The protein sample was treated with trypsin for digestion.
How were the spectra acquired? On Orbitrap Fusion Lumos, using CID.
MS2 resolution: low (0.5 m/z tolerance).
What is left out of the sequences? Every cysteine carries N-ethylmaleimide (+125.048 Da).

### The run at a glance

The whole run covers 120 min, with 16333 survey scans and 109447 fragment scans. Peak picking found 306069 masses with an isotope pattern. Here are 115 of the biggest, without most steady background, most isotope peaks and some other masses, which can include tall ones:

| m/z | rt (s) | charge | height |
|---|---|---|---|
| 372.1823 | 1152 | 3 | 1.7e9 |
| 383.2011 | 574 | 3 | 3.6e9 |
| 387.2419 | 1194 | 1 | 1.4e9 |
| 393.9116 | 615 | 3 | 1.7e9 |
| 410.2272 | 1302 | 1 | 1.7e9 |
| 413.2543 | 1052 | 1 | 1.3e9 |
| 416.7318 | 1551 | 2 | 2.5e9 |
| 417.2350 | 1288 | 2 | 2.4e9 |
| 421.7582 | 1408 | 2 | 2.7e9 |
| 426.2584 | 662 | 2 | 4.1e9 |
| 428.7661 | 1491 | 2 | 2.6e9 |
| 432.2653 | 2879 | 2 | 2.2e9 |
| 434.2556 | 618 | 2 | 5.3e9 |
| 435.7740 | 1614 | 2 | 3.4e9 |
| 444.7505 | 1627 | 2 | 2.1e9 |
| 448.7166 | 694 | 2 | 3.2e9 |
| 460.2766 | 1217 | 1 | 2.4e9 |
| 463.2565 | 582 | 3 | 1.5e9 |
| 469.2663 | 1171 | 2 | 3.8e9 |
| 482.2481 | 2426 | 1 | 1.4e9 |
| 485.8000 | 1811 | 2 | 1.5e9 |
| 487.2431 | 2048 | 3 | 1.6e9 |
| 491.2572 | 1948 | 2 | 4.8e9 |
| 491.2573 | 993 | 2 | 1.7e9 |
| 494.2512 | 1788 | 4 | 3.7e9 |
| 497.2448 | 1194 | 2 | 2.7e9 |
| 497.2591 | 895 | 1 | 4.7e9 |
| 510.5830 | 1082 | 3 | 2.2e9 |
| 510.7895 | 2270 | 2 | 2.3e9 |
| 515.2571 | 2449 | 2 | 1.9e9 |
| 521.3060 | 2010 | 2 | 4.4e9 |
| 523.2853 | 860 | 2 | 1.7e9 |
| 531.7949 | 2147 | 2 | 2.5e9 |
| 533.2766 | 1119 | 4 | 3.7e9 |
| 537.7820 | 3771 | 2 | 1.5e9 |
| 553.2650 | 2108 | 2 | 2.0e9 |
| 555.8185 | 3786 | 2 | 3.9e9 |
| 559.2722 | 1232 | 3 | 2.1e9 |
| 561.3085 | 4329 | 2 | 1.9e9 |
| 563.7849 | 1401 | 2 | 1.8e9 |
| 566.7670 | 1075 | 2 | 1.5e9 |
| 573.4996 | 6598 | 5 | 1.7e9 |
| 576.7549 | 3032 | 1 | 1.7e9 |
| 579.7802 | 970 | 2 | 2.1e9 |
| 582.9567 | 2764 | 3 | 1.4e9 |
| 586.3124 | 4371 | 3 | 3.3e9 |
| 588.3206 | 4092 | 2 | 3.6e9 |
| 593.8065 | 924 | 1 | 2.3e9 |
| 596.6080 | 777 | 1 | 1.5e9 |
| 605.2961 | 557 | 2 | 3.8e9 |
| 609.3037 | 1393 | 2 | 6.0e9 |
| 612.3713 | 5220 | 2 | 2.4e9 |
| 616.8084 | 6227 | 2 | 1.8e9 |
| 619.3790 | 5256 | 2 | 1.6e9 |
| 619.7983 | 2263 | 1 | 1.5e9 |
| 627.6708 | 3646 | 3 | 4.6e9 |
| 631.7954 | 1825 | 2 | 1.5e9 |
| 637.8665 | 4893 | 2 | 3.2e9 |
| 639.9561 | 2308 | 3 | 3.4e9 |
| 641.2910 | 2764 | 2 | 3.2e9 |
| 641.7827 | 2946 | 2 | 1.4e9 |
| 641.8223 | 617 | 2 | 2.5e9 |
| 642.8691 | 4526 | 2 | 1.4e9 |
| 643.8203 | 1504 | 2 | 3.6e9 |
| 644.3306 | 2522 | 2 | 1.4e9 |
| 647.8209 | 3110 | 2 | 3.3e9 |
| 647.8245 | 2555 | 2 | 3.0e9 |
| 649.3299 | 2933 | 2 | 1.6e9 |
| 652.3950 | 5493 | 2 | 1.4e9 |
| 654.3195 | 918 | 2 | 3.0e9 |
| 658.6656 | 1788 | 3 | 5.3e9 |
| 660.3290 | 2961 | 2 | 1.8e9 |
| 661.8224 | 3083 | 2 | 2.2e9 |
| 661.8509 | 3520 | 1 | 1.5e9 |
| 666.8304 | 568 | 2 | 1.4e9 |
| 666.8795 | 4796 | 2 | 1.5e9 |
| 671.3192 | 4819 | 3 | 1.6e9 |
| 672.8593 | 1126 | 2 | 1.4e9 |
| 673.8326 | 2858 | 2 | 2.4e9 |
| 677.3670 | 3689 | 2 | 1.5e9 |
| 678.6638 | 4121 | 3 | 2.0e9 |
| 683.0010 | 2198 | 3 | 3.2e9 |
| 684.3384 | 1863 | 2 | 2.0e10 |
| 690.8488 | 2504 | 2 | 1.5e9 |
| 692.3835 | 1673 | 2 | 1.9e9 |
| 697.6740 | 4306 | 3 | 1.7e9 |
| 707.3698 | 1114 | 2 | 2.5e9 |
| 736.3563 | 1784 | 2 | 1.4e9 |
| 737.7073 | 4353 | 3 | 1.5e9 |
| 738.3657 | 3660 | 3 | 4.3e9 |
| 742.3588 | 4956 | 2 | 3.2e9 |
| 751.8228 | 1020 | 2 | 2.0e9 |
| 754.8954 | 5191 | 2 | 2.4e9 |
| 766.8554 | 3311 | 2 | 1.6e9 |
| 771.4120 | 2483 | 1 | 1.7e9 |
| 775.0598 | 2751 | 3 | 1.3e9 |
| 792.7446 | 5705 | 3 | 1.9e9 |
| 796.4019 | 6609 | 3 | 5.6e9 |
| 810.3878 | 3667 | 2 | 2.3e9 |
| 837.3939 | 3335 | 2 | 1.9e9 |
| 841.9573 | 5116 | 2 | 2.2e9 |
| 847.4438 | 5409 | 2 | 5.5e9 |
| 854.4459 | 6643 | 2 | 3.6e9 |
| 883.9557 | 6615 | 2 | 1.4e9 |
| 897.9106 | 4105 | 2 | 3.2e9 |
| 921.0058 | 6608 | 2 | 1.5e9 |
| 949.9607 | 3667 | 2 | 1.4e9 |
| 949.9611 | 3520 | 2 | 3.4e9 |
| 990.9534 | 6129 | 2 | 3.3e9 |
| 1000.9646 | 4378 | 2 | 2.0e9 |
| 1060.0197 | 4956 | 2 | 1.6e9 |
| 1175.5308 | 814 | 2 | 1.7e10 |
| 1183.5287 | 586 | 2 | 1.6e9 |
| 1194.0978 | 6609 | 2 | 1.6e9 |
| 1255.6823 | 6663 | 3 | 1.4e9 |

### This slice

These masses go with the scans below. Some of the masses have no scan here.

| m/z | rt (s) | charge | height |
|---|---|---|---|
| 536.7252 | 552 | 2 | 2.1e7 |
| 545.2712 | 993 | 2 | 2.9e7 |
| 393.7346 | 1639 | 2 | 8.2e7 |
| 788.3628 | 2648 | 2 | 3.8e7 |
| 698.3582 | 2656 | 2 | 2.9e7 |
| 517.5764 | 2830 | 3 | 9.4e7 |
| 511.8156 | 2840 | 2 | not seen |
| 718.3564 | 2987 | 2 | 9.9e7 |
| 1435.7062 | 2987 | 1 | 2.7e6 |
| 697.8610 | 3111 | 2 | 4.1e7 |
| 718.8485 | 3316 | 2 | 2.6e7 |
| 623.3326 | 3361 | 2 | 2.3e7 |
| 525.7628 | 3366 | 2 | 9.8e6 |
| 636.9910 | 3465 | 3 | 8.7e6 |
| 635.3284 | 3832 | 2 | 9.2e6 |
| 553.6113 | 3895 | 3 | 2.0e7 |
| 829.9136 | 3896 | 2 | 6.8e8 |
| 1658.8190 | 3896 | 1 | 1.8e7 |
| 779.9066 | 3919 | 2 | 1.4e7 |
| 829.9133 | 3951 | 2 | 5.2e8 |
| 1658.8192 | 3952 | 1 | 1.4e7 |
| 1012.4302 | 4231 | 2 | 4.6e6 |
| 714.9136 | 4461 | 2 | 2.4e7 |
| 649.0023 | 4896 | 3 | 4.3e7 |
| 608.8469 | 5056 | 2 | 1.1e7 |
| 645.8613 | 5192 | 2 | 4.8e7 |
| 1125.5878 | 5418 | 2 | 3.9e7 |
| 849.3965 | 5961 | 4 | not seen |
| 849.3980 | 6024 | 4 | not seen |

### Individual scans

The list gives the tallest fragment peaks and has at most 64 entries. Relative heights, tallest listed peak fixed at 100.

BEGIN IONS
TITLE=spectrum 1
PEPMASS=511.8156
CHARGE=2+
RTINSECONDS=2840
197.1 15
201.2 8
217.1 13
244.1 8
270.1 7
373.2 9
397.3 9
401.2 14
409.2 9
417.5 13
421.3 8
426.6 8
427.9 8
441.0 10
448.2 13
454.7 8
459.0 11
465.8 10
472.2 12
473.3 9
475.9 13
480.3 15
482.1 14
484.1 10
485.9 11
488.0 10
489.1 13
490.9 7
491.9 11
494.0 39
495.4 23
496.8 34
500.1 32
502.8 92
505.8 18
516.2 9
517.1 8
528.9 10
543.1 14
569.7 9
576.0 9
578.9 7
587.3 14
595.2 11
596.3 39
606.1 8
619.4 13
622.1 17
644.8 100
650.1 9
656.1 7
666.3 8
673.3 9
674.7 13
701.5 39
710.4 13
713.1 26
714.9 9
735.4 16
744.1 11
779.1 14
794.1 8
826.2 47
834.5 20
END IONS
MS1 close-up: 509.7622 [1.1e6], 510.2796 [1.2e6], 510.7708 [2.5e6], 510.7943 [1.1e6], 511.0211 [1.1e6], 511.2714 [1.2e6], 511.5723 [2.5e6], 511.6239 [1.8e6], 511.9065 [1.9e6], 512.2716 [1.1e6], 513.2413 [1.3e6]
Match: PVIGIAVEPK
Estimated probability: 99%
Lower-ranked matches: none
Peak labels: 244.1 = y2 | 472.2 = y4 | 543.1 = y5 | 656.1 = y6 | 713.1 = y7 | 826.2 = y8 | 197.1 = b2 | 650.1 = b7 | 779.1 = b8 | 502.8 = p-H2O²⁺

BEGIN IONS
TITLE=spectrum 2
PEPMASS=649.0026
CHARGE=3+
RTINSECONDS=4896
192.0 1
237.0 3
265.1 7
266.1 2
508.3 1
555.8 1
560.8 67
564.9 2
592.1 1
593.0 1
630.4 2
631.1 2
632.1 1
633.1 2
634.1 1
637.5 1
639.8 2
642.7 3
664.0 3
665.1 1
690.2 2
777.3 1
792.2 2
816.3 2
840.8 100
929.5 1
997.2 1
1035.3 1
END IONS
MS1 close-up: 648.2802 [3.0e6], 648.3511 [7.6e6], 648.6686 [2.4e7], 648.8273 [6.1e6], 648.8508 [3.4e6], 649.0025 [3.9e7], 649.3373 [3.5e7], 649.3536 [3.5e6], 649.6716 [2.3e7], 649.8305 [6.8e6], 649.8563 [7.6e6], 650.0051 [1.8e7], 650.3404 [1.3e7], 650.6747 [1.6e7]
Match: YTPGFVHNVIYETYLK via the M+1 peak
Estimated probability: 90%
Lower-ranked matches: none
Peak labels: 816.3 = y6 | 792.2 = y13²⁺ | 840.8 = y14²⁺ | 560.8 = y14³⁺ | 265.1 = b2 | 564.9 = b10²⁺ | 631.1 = y10-H2O²⁺ | 237.0 = a2 | 642.7 = p-H2O³⁺

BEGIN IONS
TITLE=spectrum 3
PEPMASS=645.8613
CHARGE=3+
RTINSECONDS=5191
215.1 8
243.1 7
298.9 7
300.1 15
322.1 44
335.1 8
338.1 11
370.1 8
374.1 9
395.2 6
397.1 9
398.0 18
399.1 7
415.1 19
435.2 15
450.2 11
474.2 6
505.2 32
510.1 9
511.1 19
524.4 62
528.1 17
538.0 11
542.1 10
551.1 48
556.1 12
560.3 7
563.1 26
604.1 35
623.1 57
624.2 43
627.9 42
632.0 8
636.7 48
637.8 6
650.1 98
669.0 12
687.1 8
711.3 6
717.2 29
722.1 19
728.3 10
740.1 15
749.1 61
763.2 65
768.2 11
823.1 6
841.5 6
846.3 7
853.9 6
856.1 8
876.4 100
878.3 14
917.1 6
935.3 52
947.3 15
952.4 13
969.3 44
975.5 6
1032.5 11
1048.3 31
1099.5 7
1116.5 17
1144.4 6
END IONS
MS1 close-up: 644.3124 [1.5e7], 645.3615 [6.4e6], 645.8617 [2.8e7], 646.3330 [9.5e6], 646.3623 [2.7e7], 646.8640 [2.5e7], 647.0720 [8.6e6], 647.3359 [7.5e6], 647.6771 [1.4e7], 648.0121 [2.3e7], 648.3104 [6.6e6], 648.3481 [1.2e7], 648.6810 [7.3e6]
Match: unidentified

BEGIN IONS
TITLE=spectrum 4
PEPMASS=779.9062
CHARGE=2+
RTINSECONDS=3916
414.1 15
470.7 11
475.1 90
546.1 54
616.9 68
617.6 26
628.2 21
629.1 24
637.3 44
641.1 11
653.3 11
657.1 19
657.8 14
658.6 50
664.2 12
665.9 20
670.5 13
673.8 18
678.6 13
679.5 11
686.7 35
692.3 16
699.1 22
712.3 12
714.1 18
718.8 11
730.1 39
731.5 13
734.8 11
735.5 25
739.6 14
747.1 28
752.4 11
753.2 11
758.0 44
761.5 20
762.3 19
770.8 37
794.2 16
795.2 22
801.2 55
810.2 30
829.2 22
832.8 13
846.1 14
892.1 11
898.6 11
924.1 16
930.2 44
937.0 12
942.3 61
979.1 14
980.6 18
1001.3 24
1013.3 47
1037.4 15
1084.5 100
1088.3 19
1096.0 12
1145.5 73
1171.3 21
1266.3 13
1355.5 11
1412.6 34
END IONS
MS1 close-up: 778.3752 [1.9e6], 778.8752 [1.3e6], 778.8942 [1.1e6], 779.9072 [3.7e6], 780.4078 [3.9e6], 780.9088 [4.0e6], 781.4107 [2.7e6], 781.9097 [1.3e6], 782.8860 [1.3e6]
Match: ADVQGSAEALAASLQK
Estimated probability: 99%
Lower-ranked matches: none
Peak labels: 475.1 = y4 | 546.1 = y5 | 616.9 = y6 | 730.1 = y7 | 801.2 = y8 | 930.2 = y9 | 1001.3 = y10 | 1088.3 = y11 | 1145.5 = y12 | 637.3 = y13²⁺ | 686.7 = y14²⁺ | 414.1 = b4 | 629.1 = b7 | 758.0 = b8 | 829.2 = b9 | 942.3 = b10 | 1013.3 = b11 | 1084.5 = b12 | 1171.3 = b13 | 1412.6 = b15 | 712.3 = y7-H2O | 1355.5 = y14-NH3 | 770.8 = p-H2O²⁺

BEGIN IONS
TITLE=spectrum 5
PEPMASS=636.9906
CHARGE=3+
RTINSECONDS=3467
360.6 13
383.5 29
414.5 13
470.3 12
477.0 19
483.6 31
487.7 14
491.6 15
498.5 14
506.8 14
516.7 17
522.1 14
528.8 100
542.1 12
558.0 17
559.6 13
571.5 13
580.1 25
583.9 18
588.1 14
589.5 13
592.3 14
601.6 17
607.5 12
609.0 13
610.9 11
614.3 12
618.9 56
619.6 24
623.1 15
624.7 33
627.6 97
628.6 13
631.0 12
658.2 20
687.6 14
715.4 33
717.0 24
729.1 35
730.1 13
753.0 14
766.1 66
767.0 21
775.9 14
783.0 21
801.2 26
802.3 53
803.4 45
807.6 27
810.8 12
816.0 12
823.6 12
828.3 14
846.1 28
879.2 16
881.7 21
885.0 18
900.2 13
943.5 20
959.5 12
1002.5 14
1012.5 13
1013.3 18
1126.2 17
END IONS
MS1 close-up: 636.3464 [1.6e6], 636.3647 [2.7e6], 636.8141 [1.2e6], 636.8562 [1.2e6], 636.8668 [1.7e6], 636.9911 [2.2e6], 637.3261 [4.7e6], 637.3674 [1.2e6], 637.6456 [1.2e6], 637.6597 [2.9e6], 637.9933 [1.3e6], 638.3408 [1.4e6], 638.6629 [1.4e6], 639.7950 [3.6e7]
Match: RMLQEAVDSLFDNSRK
Estimated probability: 99%
Lower-ranked matches: none
Peak labels: 618.9 = y5 | 766.1 = y6 | 879.2 = y7 | 483.6 = y8²⁺ | 658.2 = b5 | 729.1 = b6 | 828.3 = b7 | 414.5 = b7²⁺ | 881.7 = b15²⁺ | 631.0 = p-H2O³⁺ | 730.1 = b6 isotope | 767.0 = y6 isotope

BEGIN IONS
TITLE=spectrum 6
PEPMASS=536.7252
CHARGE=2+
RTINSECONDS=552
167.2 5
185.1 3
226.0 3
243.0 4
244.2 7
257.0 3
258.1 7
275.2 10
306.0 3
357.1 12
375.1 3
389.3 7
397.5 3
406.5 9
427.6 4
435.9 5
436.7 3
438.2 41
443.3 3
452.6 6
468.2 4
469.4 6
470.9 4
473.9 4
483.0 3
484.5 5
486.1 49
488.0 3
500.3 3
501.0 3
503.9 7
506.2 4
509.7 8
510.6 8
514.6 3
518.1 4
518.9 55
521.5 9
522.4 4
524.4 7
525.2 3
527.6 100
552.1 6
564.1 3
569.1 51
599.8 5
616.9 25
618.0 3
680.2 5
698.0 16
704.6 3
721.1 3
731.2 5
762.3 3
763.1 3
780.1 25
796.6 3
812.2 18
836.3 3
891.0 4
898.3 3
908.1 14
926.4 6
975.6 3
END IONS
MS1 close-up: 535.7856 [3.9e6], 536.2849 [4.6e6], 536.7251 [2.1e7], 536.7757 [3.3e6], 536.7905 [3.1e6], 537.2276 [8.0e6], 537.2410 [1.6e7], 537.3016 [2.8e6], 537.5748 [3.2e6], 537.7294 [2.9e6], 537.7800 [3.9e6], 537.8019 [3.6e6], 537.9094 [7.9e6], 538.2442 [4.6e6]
Match: EMNEMYQK
Estimated probability: 99%
Lower-ranked matches: none
Peak labels: 275.2 = y2 | 438.2 = y3 | 569.1 = y4 | 698.0 = y5 | 812.2 = y6 | 406.5 = y6²⁺ | 375.1 = b3 | 257.0 = y2-H2O | 258.1 = y2-NH3 | 552.1 = y4-NH3 | 680.2 = y5-H2O | 243.0 = b2-H2O | 357.1 = b3-H2O | 486.1 = b4-H2O | 616.9 = b5-H2O | 780.1 = b6-H2O | 908.1 = b7-H2O | 527.6 = p-H2O²⁺

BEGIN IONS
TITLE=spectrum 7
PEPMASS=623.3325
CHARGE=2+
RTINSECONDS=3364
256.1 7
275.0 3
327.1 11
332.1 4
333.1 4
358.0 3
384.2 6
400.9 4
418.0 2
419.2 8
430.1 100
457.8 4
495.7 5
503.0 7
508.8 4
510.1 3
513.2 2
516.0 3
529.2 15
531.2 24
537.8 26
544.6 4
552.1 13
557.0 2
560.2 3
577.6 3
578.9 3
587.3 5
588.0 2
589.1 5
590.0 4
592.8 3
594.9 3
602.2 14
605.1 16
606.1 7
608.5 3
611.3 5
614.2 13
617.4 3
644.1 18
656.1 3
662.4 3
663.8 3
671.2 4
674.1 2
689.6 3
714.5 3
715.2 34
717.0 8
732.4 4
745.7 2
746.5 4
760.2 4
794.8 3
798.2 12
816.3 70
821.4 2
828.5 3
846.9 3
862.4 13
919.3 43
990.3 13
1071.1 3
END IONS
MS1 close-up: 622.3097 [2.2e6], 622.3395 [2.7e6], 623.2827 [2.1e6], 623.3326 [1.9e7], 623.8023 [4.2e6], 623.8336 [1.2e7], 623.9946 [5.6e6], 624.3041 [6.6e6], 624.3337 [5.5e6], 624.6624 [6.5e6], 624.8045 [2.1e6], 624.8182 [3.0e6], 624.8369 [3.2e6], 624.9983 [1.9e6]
Match: AALAGFADVPGTR
Estimated probability: 99%
Lower-ranked matches: none
Peak labels: 430.1 = y4 | 529.2 = y5 | 644.1 = y6 | 715.2 = y7 | 862.4 = y8 | 919.3 = y9 | 990.3 = y10 | 552.1 = y11²⁺ | 256.1 = b3 | 327.1 = b4 | 384.2 = b5 | 531.2 = b6 | 602.2 = b7 | 816.3 = b9 | 513.2 = b6-H2O | 798.2 = b9-H2O | 614.2 = p-H2O²⁺

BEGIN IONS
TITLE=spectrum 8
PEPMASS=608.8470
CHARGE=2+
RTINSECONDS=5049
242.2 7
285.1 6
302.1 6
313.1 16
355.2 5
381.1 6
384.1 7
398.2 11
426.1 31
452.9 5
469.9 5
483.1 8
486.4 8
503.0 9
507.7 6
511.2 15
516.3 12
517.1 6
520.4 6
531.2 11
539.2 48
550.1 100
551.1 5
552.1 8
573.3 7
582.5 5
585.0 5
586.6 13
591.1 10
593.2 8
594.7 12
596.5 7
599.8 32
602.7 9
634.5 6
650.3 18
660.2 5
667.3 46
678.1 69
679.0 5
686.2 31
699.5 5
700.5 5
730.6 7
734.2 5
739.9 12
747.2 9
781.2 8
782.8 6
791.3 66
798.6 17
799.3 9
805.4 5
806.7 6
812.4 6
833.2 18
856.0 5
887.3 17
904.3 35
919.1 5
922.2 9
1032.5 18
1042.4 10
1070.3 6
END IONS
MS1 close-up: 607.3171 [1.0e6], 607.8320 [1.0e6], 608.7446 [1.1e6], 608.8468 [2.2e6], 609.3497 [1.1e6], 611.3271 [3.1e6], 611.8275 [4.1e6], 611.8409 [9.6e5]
Match: IAGALLQPFMR
Estimated probability: 99%
Lower-ranked matches: none
Peak labels: 550.1 = y4 | 678.1 = y5 | 791.3 = y6 | 904.3 = y7 | 1032.5 = y9 | 552.1 = y10²⁺ | 313.1 = b4 | 426.1 = b5 | 539.2 = b6 | 667.3 = b7 | 1042.4 = b10 | 660.2 = y5-H2O | 887.3 = y7-NH3 | 650.3 = b7-NH3 | 285.1 = a4 | 511.2 = a6 | 599.8 = p-H2O²⁺ | 551.1 = y4 isotope | 679.0 = y5 isotope

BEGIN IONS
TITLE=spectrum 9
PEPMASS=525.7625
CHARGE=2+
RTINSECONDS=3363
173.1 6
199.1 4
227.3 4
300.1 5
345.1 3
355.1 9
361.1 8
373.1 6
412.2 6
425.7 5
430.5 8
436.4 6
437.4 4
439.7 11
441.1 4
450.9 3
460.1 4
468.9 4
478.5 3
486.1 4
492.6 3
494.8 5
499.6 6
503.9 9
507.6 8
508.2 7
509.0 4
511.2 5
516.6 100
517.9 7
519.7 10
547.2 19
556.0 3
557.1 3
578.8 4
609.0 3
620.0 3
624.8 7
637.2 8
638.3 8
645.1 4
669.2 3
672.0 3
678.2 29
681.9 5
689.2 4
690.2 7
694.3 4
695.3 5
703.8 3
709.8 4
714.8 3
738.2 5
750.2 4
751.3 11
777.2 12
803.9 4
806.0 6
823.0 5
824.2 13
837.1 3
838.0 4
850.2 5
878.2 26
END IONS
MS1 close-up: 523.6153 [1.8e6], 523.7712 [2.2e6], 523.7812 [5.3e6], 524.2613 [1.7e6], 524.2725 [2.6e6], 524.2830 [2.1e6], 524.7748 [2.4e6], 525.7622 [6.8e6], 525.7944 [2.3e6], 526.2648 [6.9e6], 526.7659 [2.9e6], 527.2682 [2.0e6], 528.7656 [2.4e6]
Match: TATVMWWR
Estimated probability: 99%
Lower-ranked matches: none
Peak labels: 361.1 = y2 | 547.2 = y3 | 678.2 = y4 | 777.2 = y5 | 878.2 = y6 | 439.7 = y6²⁺ | 173.1 = b2 | 373.1 = b4 | 690.2 = b6 | 430.5 = y6-H2O²⁺ | 355.1 = b4-H2O | 486.1 = b5-H2O | 345.1 = a4 | 516.6 = p-H2O²⁺

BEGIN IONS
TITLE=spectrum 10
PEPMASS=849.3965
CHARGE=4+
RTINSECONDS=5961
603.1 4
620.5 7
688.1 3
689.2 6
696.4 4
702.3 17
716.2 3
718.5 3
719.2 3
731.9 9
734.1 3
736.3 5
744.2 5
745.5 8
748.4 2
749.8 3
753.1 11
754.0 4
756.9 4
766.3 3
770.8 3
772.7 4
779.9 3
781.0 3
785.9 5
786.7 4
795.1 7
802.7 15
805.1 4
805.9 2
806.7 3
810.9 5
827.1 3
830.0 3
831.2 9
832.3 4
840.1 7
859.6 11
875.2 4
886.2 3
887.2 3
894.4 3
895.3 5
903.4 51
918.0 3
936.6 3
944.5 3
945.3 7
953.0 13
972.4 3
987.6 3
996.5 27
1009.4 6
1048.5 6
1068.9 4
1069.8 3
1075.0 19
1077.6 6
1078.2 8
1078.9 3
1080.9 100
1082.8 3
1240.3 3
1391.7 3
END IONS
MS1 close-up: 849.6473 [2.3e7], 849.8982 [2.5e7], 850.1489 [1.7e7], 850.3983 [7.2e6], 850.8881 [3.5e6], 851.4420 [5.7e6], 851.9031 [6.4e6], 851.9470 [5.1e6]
Match: GPPCYFAHELYSVSNVQYDSHGATADISLK
Estimated probability: 90%
Lower-ranked matches: none
Peak labels: 802.7 = y15²⁺ | 903.4 = y17²⁺ | 953.0 = y18²⁺ | 996.5 = y19²⁺ | 1080.9 = y28³⁺ | 702.3 = b11²⁺ | 1075.0 = y28-H2O³⁺ | 859.6 = y16²⁺ or b22³⁺

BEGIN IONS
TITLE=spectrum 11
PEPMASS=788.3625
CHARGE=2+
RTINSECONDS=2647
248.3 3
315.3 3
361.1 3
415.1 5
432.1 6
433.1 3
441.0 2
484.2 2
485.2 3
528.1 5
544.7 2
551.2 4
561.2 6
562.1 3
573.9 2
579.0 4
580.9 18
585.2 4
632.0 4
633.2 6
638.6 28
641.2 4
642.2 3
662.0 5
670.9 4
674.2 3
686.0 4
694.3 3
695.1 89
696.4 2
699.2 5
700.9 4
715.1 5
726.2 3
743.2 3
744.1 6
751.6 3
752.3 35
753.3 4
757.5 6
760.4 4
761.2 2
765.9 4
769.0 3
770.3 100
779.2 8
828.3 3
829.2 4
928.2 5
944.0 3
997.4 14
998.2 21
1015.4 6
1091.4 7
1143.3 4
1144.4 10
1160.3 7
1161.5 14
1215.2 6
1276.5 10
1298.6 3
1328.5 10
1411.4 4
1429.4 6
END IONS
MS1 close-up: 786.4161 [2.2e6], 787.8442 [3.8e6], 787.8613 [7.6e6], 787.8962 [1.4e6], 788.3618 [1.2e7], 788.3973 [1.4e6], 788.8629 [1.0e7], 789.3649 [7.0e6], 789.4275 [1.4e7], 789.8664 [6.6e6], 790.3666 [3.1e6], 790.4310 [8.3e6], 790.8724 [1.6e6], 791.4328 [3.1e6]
Match: ADIDYCHAEALTK via the M+1 peak
Estimated probability: 99%
Lower-ranked matches: none
Peak labels: 361.1 = y3 | 432.1 = y4 | 561.2 = y5 | 997.4 = y8 | 1160.3 = y9 | 580.9 = y9²⁺ | 638.6 = y10²⁺ | 695.1 = y11²⁺ | 752.3 = y12²⁺ | 415.1 = b4

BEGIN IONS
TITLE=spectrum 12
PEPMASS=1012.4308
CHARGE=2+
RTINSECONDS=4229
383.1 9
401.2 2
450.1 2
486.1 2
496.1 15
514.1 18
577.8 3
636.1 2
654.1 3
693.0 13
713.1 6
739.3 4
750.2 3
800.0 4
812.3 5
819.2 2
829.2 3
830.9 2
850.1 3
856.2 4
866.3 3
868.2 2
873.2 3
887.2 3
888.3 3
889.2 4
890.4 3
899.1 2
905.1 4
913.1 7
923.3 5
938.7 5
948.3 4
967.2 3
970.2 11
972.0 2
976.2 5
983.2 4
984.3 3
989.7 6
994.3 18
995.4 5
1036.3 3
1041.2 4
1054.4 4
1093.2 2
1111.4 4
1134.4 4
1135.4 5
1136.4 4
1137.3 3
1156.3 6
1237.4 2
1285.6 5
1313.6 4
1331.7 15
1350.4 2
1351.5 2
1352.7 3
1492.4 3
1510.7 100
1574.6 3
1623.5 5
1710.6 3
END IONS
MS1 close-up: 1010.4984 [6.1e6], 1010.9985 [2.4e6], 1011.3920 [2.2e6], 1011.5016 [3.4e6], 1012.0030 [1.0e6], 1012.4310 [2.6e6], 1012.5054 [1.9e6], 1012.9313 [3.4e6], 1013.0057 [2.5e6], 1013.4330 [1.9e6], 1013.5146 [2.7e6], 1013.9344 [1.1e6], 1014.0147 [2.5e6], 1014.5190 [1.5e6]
Match: AELSIPQEDAGGYDQGGGME
Estimated probability: 99%
Lower-ranked matches: none
Peak labels: 450.1 = y5 | 693.0 = y7 | 856.2 = y8 | 913.1 = y9 | 970.2 = y10 | 1041.2 = y11 | 1156.3 = y12 | 1510.7 = y15 | 1623.5 = y16 | 1710.6 = y17 | 401.2 = b4 | 514.1 = b5 | 739.3 = b7 | 868.2 = b8 | 983.2 = b9 | 1054.4 = b10 | 1111.4 = b11 | 1331.7 = b13 | 1574.6 = b15 | 1492.4 = y15-H2O | 383.1 = b4-H2O | 496.1 = b5-H2O | 1036.3 = b10-H2O | 1093.2 = b11-H2O | 1313.6 = b13-H2O | 486.1 = a5 | 984.3 = b9 isotope

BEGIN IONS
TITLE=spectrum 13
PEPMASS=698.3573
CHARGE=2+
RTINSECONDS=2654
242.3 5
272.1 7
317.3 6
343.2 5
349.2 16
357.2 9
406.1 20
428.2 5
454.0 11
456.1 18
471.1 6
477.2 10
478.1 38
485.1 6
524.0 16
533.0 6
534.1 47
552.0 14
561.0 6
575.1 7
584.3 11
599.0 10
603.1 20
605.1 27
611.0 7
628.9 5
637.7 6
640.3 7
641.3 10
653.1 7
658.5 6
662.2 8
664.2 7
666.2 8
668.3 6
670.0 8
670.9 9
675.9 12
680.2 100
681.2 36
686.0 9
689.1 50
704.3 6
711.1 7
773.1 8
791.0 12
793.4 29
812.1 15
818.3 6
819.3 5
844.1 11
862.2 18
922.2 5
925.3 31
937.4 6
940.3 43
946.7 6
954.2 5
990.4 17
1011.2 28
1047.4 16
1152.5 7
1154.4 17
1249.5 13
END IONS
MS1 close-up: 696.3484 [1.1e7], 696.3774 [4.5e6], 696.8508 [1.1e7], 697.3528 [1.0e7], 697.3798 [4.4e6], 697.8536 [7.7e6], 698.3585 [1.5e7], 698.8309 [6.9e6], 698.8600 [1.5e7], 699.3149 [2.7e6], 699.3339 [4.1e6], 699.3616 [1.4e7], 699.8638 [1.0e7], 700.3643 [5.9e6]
Match: GVDIAFTSAGAGTTK
Estimated probability: 99%
Lower-ranked matches: none
Peak labels: 349.2 = y3 | 406.1 = y4 | 477.2 = y5 | 534.1 = y6 | 605.1 = y7 | 793.4 = y9 | 940.3 = y10 | 1011.2 = y11 | 272.1 = b3 | 456.1 = b5 | 603.1 = b6 | 704.3 = b7 | 862.2 = b9 | 990.4 = b11 | 1047.4 = b12 | 1249.5 = b14 | 922.2 = y10-H2O | 357.2 = a4 | 428.2 = a5 | 575.1 = a6 | 689.1 = p-H2O²⁺

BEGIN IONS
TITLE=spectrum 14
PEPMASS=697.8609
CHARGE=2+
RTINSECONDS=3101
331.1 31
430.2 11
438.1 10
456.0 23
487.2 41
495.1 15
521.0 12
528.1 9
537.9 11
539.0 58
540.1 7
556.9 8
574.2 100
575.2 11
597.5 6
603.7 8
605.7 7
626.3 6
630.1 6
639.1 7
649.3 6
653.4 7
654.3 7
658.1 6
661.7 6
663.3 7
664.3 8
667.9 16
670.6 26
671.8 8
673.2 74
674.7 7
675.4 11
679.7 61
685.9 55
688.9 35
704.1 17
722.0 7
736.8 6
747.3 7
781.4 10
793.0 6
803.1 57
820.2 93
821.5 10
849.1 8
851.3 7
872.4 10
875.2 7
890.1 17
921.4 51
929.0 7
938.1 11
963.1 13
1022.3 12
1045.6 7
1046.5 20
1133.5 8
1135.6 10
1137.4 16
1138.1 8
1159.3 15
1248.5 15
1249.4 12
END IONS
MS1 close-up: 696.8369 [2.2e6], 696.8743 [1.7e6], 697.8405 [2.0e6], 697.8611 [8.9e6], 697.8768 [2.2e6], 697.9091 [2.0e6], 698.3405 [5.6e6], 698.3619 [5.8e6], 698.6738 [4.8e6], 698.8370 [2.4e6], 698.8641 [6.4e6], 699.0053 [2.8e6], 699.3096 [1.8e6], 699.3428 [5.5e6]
Match: EQDTTFVSGVIAK
Estimated probability: 99%
Lower-ranked matches: none
Peak labels: 331.1 = y3 | 430.2 = y4 | 487.2 = y5 | 574.2 = y6 | 673.2 = y7 | 820.2 = y8 | 921.4 = y9 | 1022.3 = y10 | 1137.4 = y11 | 722.0 = b6 | 1248.5 = b12 | 456.0 = b4-H2O | 704.1 = b6-H2O | 803.1 = b7-H2O | 1159.3 = b11-H2O | 688.9 = p-H2O²⁺ | 575.2 = y6 isotope | 1249.4 = b12 isotope

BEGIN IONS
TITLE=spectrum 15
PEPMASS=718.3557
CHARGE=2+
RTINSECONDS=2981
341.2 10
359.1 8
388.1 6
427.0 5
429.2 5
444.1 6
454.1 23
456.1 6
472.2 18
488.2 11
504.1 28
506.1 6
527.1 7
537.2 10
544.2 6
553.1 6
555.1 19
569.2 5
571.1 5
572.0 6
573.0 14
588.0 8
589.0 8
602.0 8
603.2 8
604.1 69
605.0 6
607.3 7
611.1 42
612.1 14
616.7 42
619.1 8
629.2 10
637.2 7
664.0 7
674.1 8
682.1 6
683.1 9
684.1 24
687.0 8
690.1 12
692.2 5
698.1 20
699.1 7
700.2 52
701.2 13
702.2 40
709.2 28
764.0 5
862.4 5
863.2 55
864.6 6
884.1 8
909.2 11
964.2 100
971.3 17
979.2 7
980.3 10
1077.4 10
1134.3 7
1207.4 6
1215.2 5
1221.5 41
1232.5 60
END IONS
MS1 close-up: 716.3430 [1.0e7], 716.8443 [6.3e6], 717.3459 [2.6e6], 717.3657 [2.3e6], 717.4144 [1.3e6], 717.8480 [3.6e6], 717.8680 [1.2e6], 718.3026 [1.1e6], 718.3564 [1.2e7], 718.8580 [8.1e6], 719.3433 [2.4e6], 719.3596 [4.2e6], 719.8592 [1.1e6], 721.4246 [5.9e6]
Match: TISGITFPDGENGK
Estimated probability: 99%
Lower-ranked matches: none
Peak labels: 504.1 = y5 | 619.1 = y6 | 863.2 = y8 | 964.2 = y9 | 1077.4 = y10 | 1134.3 = y11 | 1221.5 = y12 | 611.1 = y12²⁺ | 359.1 = b4 | 472.2 = b5 | 573.0 = b6 | 1232.5 = b12 | 698.1 = y7-H2O | 341.2 = b4-H2O | 454.1 = b5-H2O | 555.1 = b6-H2O | 702.2 = b7-H2O | 971.3 = b10-H2O | 444.1 = a5 | 692.2 = a7 | 709.2 = p-H2O²⁺

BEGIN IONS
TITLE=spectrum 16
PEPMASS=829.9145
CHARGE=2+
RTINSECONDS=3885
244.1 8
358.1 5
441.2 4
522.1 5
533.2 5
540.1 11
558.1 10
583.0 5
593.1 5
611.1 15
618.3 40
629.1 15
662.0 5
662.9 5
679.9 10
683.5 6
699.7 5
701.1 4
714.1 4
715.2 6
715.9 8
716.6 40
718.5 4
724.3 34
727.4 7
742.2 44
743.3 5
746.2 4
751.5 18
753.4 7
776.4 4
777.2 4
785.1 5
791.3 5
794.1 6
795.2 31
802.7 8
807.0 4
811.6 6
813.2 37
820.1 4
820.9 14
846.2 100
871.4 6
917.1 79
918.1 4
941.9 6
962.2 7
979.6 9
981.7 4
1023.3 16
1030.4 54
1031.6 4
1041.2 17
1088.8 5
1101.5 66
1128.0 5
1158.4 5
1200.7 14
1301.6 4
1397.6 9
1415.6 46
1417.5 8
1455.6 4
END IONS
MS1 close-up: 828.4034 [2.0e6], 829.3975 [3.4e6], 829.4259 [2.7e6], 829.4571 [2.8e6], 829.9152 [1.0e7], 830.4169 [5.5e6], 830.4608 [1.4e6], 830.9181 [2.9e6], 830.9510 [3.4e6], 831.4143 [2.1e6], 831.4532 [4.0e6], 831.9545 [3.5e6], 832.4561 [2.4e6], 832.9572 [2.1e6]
Match: GVTGGSVAIACPYNPK
Estimated probability: 99%
Lower-ranked matches: none
Peak labels: 244.1 = y2 | 358.1 = y3 | 618.3 = y5 | 846.2 = y6 | 917.1 = y7 | 1030.4 = y8 | 1101.5 = y9 | 1200.7 = y10 | 701.1 = y13²⁺ | 558.1 = b7 | 629.1 = b8 | 742.2 = b9 | 813.2 = b10 | 1041.2 = b11 | 1301.6 = b13 | 1415.6 = b14 | 441.2 = b6-H2O | 540.1 = b7-H2O | 611.1 = b8-H2O | 724.3 = b9-H2O | 795.2 = b10-H2O | 1023.3 = b11-H2O | 1397.6 = b14-H2O | 820.9 = p-H2O²⁺ | 743.3 = b9 isotope | 918.1 = y7 isotope | 1031.6 = y8 isotope

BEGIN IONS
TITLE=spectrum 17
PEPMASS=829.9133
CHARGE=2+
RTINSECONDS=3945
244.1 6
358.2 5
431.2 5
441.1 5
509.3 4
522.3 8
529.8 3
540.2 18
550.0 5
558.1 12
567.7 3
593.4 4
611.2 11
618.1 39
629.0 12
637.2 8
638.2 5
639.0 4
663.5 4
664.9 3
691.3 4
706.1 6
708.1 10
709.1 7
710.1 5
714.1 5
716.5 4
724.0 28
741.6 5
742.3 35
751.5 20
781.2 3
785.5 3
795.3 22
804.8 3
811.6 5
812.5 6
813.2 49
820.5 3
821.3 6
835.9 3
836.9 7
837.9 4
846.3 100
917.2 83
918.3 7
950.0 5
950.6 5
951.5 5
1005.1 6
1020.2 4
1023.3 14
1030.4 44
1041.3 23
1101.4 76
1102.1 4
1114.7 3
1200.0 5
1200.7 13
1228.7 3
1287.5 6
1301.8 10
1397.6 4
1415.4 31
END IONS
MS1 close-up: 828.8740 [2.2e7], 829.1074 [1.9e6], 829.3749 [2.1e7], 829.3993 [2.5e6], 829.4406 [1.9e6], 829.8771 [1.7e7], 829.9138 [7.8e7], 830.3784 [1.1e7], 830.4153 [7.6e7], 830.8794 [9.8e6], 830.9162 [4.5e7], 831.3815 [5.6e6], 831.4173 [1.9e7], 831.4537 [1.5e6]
Same precursor as scan 16. Recurring here: scan 16's b11, b14, y2, y5, y6, y7, y8 and y9.
Match: GVTGGSVAIACPYNPK
Estimated probability: 99%
Lower-ranked matches: none
Peak labels: 244.1 = y2 | 618.1 = y5 | 846.3 = y6 | 917.2 = y7 | 1030.4 = y8 | 1101.4 = y9 | 1287.5 = y11 | 751.5 = y14²⁺ | 558.1 = b7 | 629.0 = b8 | 742.3 = b9 | 813.2 = b10 | 1041.3 = b11 | 1415.4 = b14 | 441.1 = b6-H2O | 540.2 = b7-H2O | 611.2 = b8-H2O | 795.3 = b10-H2O | 1023.3 = b11-H2O | 1397.6 = b14-H2O | 431.2 = a6 | 918.3 = y7 isotope

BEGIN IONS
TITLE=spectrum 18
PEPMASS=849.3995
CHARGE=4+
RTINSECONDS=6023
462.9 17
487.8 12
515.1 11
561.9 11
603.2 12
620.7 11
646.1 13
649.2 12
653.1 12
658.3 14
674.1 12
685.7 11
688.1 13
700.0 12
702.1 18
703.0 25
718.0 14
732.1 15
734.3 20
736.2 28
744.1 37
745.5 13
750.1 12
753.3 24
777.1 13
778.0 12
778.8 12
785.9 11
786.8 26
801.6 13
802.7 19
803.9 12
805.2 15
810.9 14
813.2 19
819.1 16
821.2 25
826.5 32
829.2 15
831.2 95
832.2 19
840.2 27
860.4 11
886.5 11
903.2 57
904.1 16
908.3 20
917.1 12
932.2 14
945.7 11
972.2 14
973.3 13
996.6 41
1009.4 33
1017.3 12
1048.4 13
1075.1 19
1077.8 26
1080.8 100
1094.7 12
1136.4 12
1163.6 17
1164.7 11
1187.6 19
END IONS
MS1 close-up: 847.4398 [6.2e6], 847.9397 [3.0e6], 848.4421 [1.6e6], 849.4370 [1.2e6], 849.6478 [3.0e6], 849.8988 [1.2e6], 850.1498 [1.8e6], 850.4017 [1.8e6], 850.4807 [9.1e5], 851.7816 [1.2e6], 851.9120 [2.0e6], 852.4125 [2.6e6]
Same precursor as scan 10. The peaks in common include scan 10's y17²⁺, y19²⁺ and y28³⁺.
Match: GPPCYFAHELYSVSNVQYDSHGATADISLK
Estimated probability: 90%
Lower-ranked matches: none
Peak labels: 903.2 = y17²⁺ | 996.6 = y19²⁺ | 1080.8 = y28³⁺ | 620.7 = b10²⁺ | 945.7 = b16²⁺ | 1009.4 = b17²⁺

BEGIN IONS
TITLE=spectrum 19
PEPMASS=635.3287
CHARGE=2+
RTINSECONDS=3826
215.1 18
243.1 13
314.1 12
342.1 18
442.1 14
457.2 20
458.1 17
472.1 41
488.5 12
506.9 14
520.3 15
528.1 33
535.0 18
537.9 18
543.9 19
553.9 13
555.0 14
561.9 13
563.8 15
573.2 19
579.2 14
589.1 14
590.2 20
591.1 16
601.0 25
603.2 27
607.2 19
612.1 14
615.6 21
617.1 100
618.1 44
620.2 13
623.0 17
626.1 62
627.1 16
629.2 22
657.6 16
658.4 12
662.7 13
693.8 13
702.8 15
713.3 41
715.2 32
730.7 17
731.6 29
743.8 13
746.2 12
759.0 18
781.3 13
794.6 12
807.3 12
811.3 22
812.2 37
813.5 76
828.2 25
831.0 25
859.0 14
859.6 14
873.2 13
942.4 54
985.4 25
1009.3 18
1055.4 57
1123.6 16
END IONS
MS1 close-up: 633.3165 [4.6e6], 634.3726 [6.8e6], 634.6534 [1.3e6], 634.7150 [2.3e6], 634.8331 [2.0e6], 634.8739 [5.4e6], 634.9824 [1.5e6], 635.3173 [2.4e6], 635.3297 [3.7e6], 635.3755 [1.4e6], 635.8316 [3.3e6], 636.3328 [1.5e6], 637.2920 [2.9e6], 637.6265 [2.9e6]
Match: ITLNLNEPCK
Estimated probability: 99%
Lower-ranked matches: none
Peak labels: 472.1 = y3 | 601.0 = y4 | 715.2 = y5 | 828.2 = y6 | 942.4 = y7 | 1055.4 = y8 | 528.1 = y8²⁺ | 215.1 = b2 | 442.1 = b4 | 781.3 = b7-NH3 | 626.1 = p-H2O²⁺

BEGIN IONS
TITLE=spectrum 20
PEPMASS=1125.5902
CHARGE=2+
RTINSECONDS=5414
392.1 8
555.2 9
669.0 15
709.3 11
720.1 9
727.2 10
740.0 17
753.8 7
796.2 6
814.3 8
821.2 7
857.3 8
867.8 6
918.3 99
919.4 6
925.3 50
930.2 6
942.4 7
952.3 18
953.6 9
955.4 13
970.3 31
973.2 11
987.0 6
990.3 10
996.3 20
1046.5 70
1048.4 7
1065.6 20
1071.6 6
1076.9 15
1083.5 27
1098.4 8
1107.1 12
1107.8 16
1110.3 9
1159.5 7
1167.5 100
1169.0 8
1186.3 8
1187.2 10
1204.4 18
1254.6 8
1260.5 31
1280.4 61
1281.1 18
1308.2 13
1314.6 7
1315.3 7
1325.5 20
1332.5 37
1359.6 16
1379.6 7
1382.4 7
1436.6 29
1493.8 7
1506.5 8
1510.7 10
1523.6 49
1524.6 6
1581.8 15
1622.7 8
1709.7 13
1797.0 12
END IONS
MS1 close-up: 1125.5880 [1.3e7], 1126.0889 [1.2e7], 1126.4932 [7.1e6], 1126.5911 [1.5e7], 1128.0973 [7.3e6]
Match: IINISSVSGVLGNAGQANYSASK
Estimated probability: 99%
Lower-ranked matches: none
Peak labels: 392.1 = y4 | 555.2 = y5 | 669.0 = y6 | 740.0 = y7 | 925.3 = y9 | 996.3 = y10 | 1110.3 = y11 | 1167.5 = y12 | 1280.4 = y13 | 1379.6 = y14 | 1436.6 = y15 | 1523.6 = y16 | 1622.7 = y17 | 1709.7 = y18 | 955.4 = y20²⁺ | 727.2 = b7 | 814.3 = b8 | 970.3 = b10 | 1083.5 = b11 | 1254.6 = b13 | 1325.5 = b14 | 1382.4 = b15 | 1510.7 = b16 | 1581.8 = b17 | 1506.5 = y16-NH3 | 709.3 = b7-H2O | 796.2 = b8-H2O | 952.3 = b10-H2O | 1065.6 = b11-H2O | 1493.8 = b16-NH3 | 942.4 = a10 | 1524.6 = y16 isotope

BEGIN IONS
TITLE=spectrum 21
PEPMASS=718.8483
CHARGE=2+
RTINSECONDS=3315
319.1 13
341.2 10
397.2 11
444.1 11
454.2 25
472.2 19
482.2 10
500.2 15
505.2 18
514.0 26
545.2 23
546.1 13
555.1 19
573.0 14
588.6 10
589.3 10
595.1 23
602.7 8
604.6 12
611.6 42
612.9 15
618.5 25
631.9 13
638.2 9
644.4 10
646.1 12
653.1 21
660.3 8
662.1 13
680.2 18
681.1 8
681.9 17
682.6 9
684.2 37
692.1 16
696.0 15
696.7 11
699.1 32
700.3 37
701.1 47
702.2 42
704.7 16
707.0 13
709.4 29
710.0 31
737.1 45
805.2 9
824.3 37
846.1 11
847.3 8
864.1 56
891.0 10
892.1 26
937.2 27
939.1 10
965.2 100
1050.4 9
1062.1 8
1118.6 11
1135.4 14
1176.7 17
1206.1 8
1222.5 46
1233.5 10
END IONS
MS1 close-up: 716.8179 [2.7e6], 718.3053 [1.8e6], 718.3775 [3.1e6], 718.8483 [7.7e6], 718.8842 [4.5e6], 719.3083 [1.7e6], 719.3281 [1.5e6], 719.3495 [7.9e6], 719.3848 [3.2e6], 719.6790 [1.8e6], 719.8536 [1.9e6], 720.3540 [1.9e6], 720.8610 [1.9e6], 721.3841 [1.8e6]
Match: TISGITFPDGEN[Deamidated]GK
Estimated probability: 98%
Lower-ranked matches: none
Peak labels: 319.1 = y3 | 505.2 = y5 | 864.1 = y8 | 965.2 = y9 | 1135.4 = y11 | 1222.5 = y12 | 611.6 = y12²⁺ | 472.2 = b5 | 1118.6 = b11 | 1233.5 = b12 | 341.2 = b4-H2O | 454.2 = b5-H2O | 555.1 = b6-H2O | 444.1 = a5 | 545.2 = a6 | 710.0 = p-H2O²⁺

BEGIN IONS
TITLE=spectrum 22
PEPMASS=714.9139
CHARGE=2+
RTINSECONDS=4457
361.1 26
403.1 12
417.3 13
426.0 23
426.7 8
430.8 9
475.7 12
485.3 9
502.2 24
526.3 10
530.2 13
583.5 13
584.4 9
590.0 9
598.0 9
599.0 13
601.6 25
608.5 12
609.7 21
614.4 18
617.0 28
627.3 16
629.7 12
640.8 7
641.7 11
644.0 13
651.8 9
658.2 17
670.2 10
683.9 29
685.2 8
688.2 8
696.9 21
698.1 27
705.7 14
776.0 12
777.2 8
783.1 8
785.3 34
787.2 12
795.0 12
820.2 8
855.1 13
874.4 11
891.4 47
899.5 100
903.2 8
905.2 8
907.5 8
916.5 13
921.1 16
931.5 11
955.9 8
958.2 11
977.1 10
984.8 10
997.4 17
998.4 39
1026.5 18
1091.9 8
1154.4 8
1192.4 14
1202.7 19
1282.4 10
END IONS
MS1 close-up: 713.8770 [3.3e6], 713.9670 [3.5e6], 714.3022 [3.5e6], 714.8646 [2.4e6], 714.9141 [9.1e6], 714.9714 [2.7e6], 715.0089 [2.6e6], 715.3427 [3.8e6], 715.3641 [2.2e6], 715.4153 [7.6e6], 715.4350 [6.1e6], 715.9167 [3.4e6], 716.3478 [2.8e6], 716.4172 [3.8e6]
Match: ILGFVNAPTLQQK
Estimated probability: 99%
Lower-ranked matches: none
Peak labels: 403.1 = y3 | 617.0 = y5 | 785.3 = y7 | 899.5 = y8 | 998.4 = y9 | 1202.7 = y11 | 658.2 = y12²⁺ | 530.2 = b5 | 1026.5 = b10 | 1154.4 = b11 | 1282.4 = b12 | 627.3 = b6-NH3 | 502.2 = a5 | 705.7 = p-H2O²⁺

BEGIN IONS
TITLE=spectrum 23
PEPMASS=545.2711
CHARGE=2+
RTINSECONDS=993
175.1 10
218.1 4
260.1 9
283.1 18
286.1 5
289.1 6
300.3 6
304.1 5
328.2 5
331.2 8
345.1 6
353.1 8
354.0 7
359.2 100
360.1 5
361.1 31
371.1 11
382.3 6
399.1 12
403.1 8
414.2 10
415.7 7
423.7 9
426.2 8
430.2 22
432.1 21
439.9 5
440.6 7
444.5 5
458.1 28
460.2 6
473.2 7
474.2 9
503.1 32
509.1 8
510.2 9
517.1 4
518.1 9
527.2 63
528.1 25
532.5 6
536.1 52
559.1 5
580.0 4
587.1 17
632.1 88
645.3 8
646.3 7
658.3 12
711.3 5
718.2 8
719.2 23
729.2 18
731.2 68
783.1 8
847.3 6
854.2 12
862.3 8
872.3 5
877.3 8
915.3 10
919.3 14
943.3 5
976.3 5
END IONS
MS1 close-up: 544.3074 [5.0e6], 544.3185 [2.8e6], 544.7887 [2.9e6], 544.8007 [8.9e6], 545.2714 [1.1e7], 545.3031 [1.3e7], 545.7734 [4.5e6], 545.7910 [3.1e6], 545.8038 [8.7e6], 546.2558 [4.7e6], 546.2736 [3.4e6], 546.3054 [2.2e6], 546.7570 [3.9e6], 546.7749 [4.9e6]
Match: LGGMVEAAGER
Estimated probability: 99%
Lower-ranked matches: none
Peak labels: 175.1 = y1 | 304.1 = y2 | 361.1 = y3 | 432.1 = y4 | 503.1 = y5 | 632.1 = y6 | 731.2 = y7 | 862.3 = y8 | 919.3 = y9 | 460.2 = y9²⁺ | 976.3 = y10 | 359.2 = b4 | 458.1 = b5 | 587.1 = b6 | 658.3 = b7 | 729.2 = b8 | 915.3 = b10 | 286.1 = y2-H2O | 711.3 = b8-H2O | 430.2 = a5 | 536.1 = p-H2O²⁺ | 360.1 = b4 isotope

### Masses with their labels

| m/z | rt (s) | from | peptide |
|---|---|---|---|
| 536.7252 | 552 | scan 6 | EMNEMYQK |
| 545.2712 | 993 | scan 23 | LGGMVEAAGER |
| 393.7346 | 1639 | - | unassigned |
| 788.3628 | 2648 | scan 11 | ADIDYCHAEALTK via the M+1 peak |
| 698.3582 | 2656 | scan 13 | GVDIAFTSAGAGTTK |
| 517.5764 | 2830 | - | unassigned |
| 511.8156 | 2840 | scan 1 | PVIGIAVEPK |
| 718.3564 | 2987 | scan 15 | TISGITFPDGENGK |
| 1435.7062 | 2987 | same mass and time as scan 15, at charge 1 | TISGITFPDGENGK |
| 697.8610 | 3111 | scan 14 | EQDTTFVSGVIAK |
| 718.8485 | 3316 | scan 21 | TISGITFPDGEN[Deamidated]GK |
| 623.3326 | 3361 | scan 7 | AALAGFADVPGTR |
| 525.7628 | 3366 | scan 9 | TATVMWWR |
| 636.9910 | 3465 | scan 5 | RMLQEAVDSLFDNSRK |
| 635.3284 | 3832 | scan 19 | ITLNLNEPCK |
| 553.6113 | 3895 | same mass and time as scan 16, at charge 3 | GVTGGSVAIACPYNPK |
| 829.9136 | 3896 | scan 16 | GVTGGSVAIACPYNPK |
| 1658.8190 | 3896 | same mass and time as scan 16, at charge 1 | GVTGGSVAIACPYNPK |
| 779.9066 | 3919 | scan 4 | ADVQGSAEALAASLQK |
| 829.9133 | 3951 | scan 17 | GVTGGSVAIACPYNPK |
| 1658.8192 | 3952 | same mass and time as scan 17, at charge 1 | GVTGGSVAIACPYNPK |
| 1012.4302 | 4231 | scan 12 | AELSIPQEDAGGYDQGGGME |
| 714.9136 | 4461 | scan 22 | ILGFVNAPTLQQK |
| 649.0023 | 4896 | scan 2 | YTPGFVHNVIYETYLK via the M+1 peak |
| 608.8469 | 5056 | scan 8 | IAGALLQPFMR |
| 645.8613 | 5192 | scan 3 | unassigned |
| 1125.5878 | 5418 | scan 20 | IINISSVSGVLGNAGQANYSASK |
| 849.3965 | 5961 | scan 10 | GPPCYFAHELYSVSNVQYDSHGATADISLK |
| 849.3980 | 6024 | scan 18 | GPPCYFAHELYSVSNVQYDSHGATADISLK |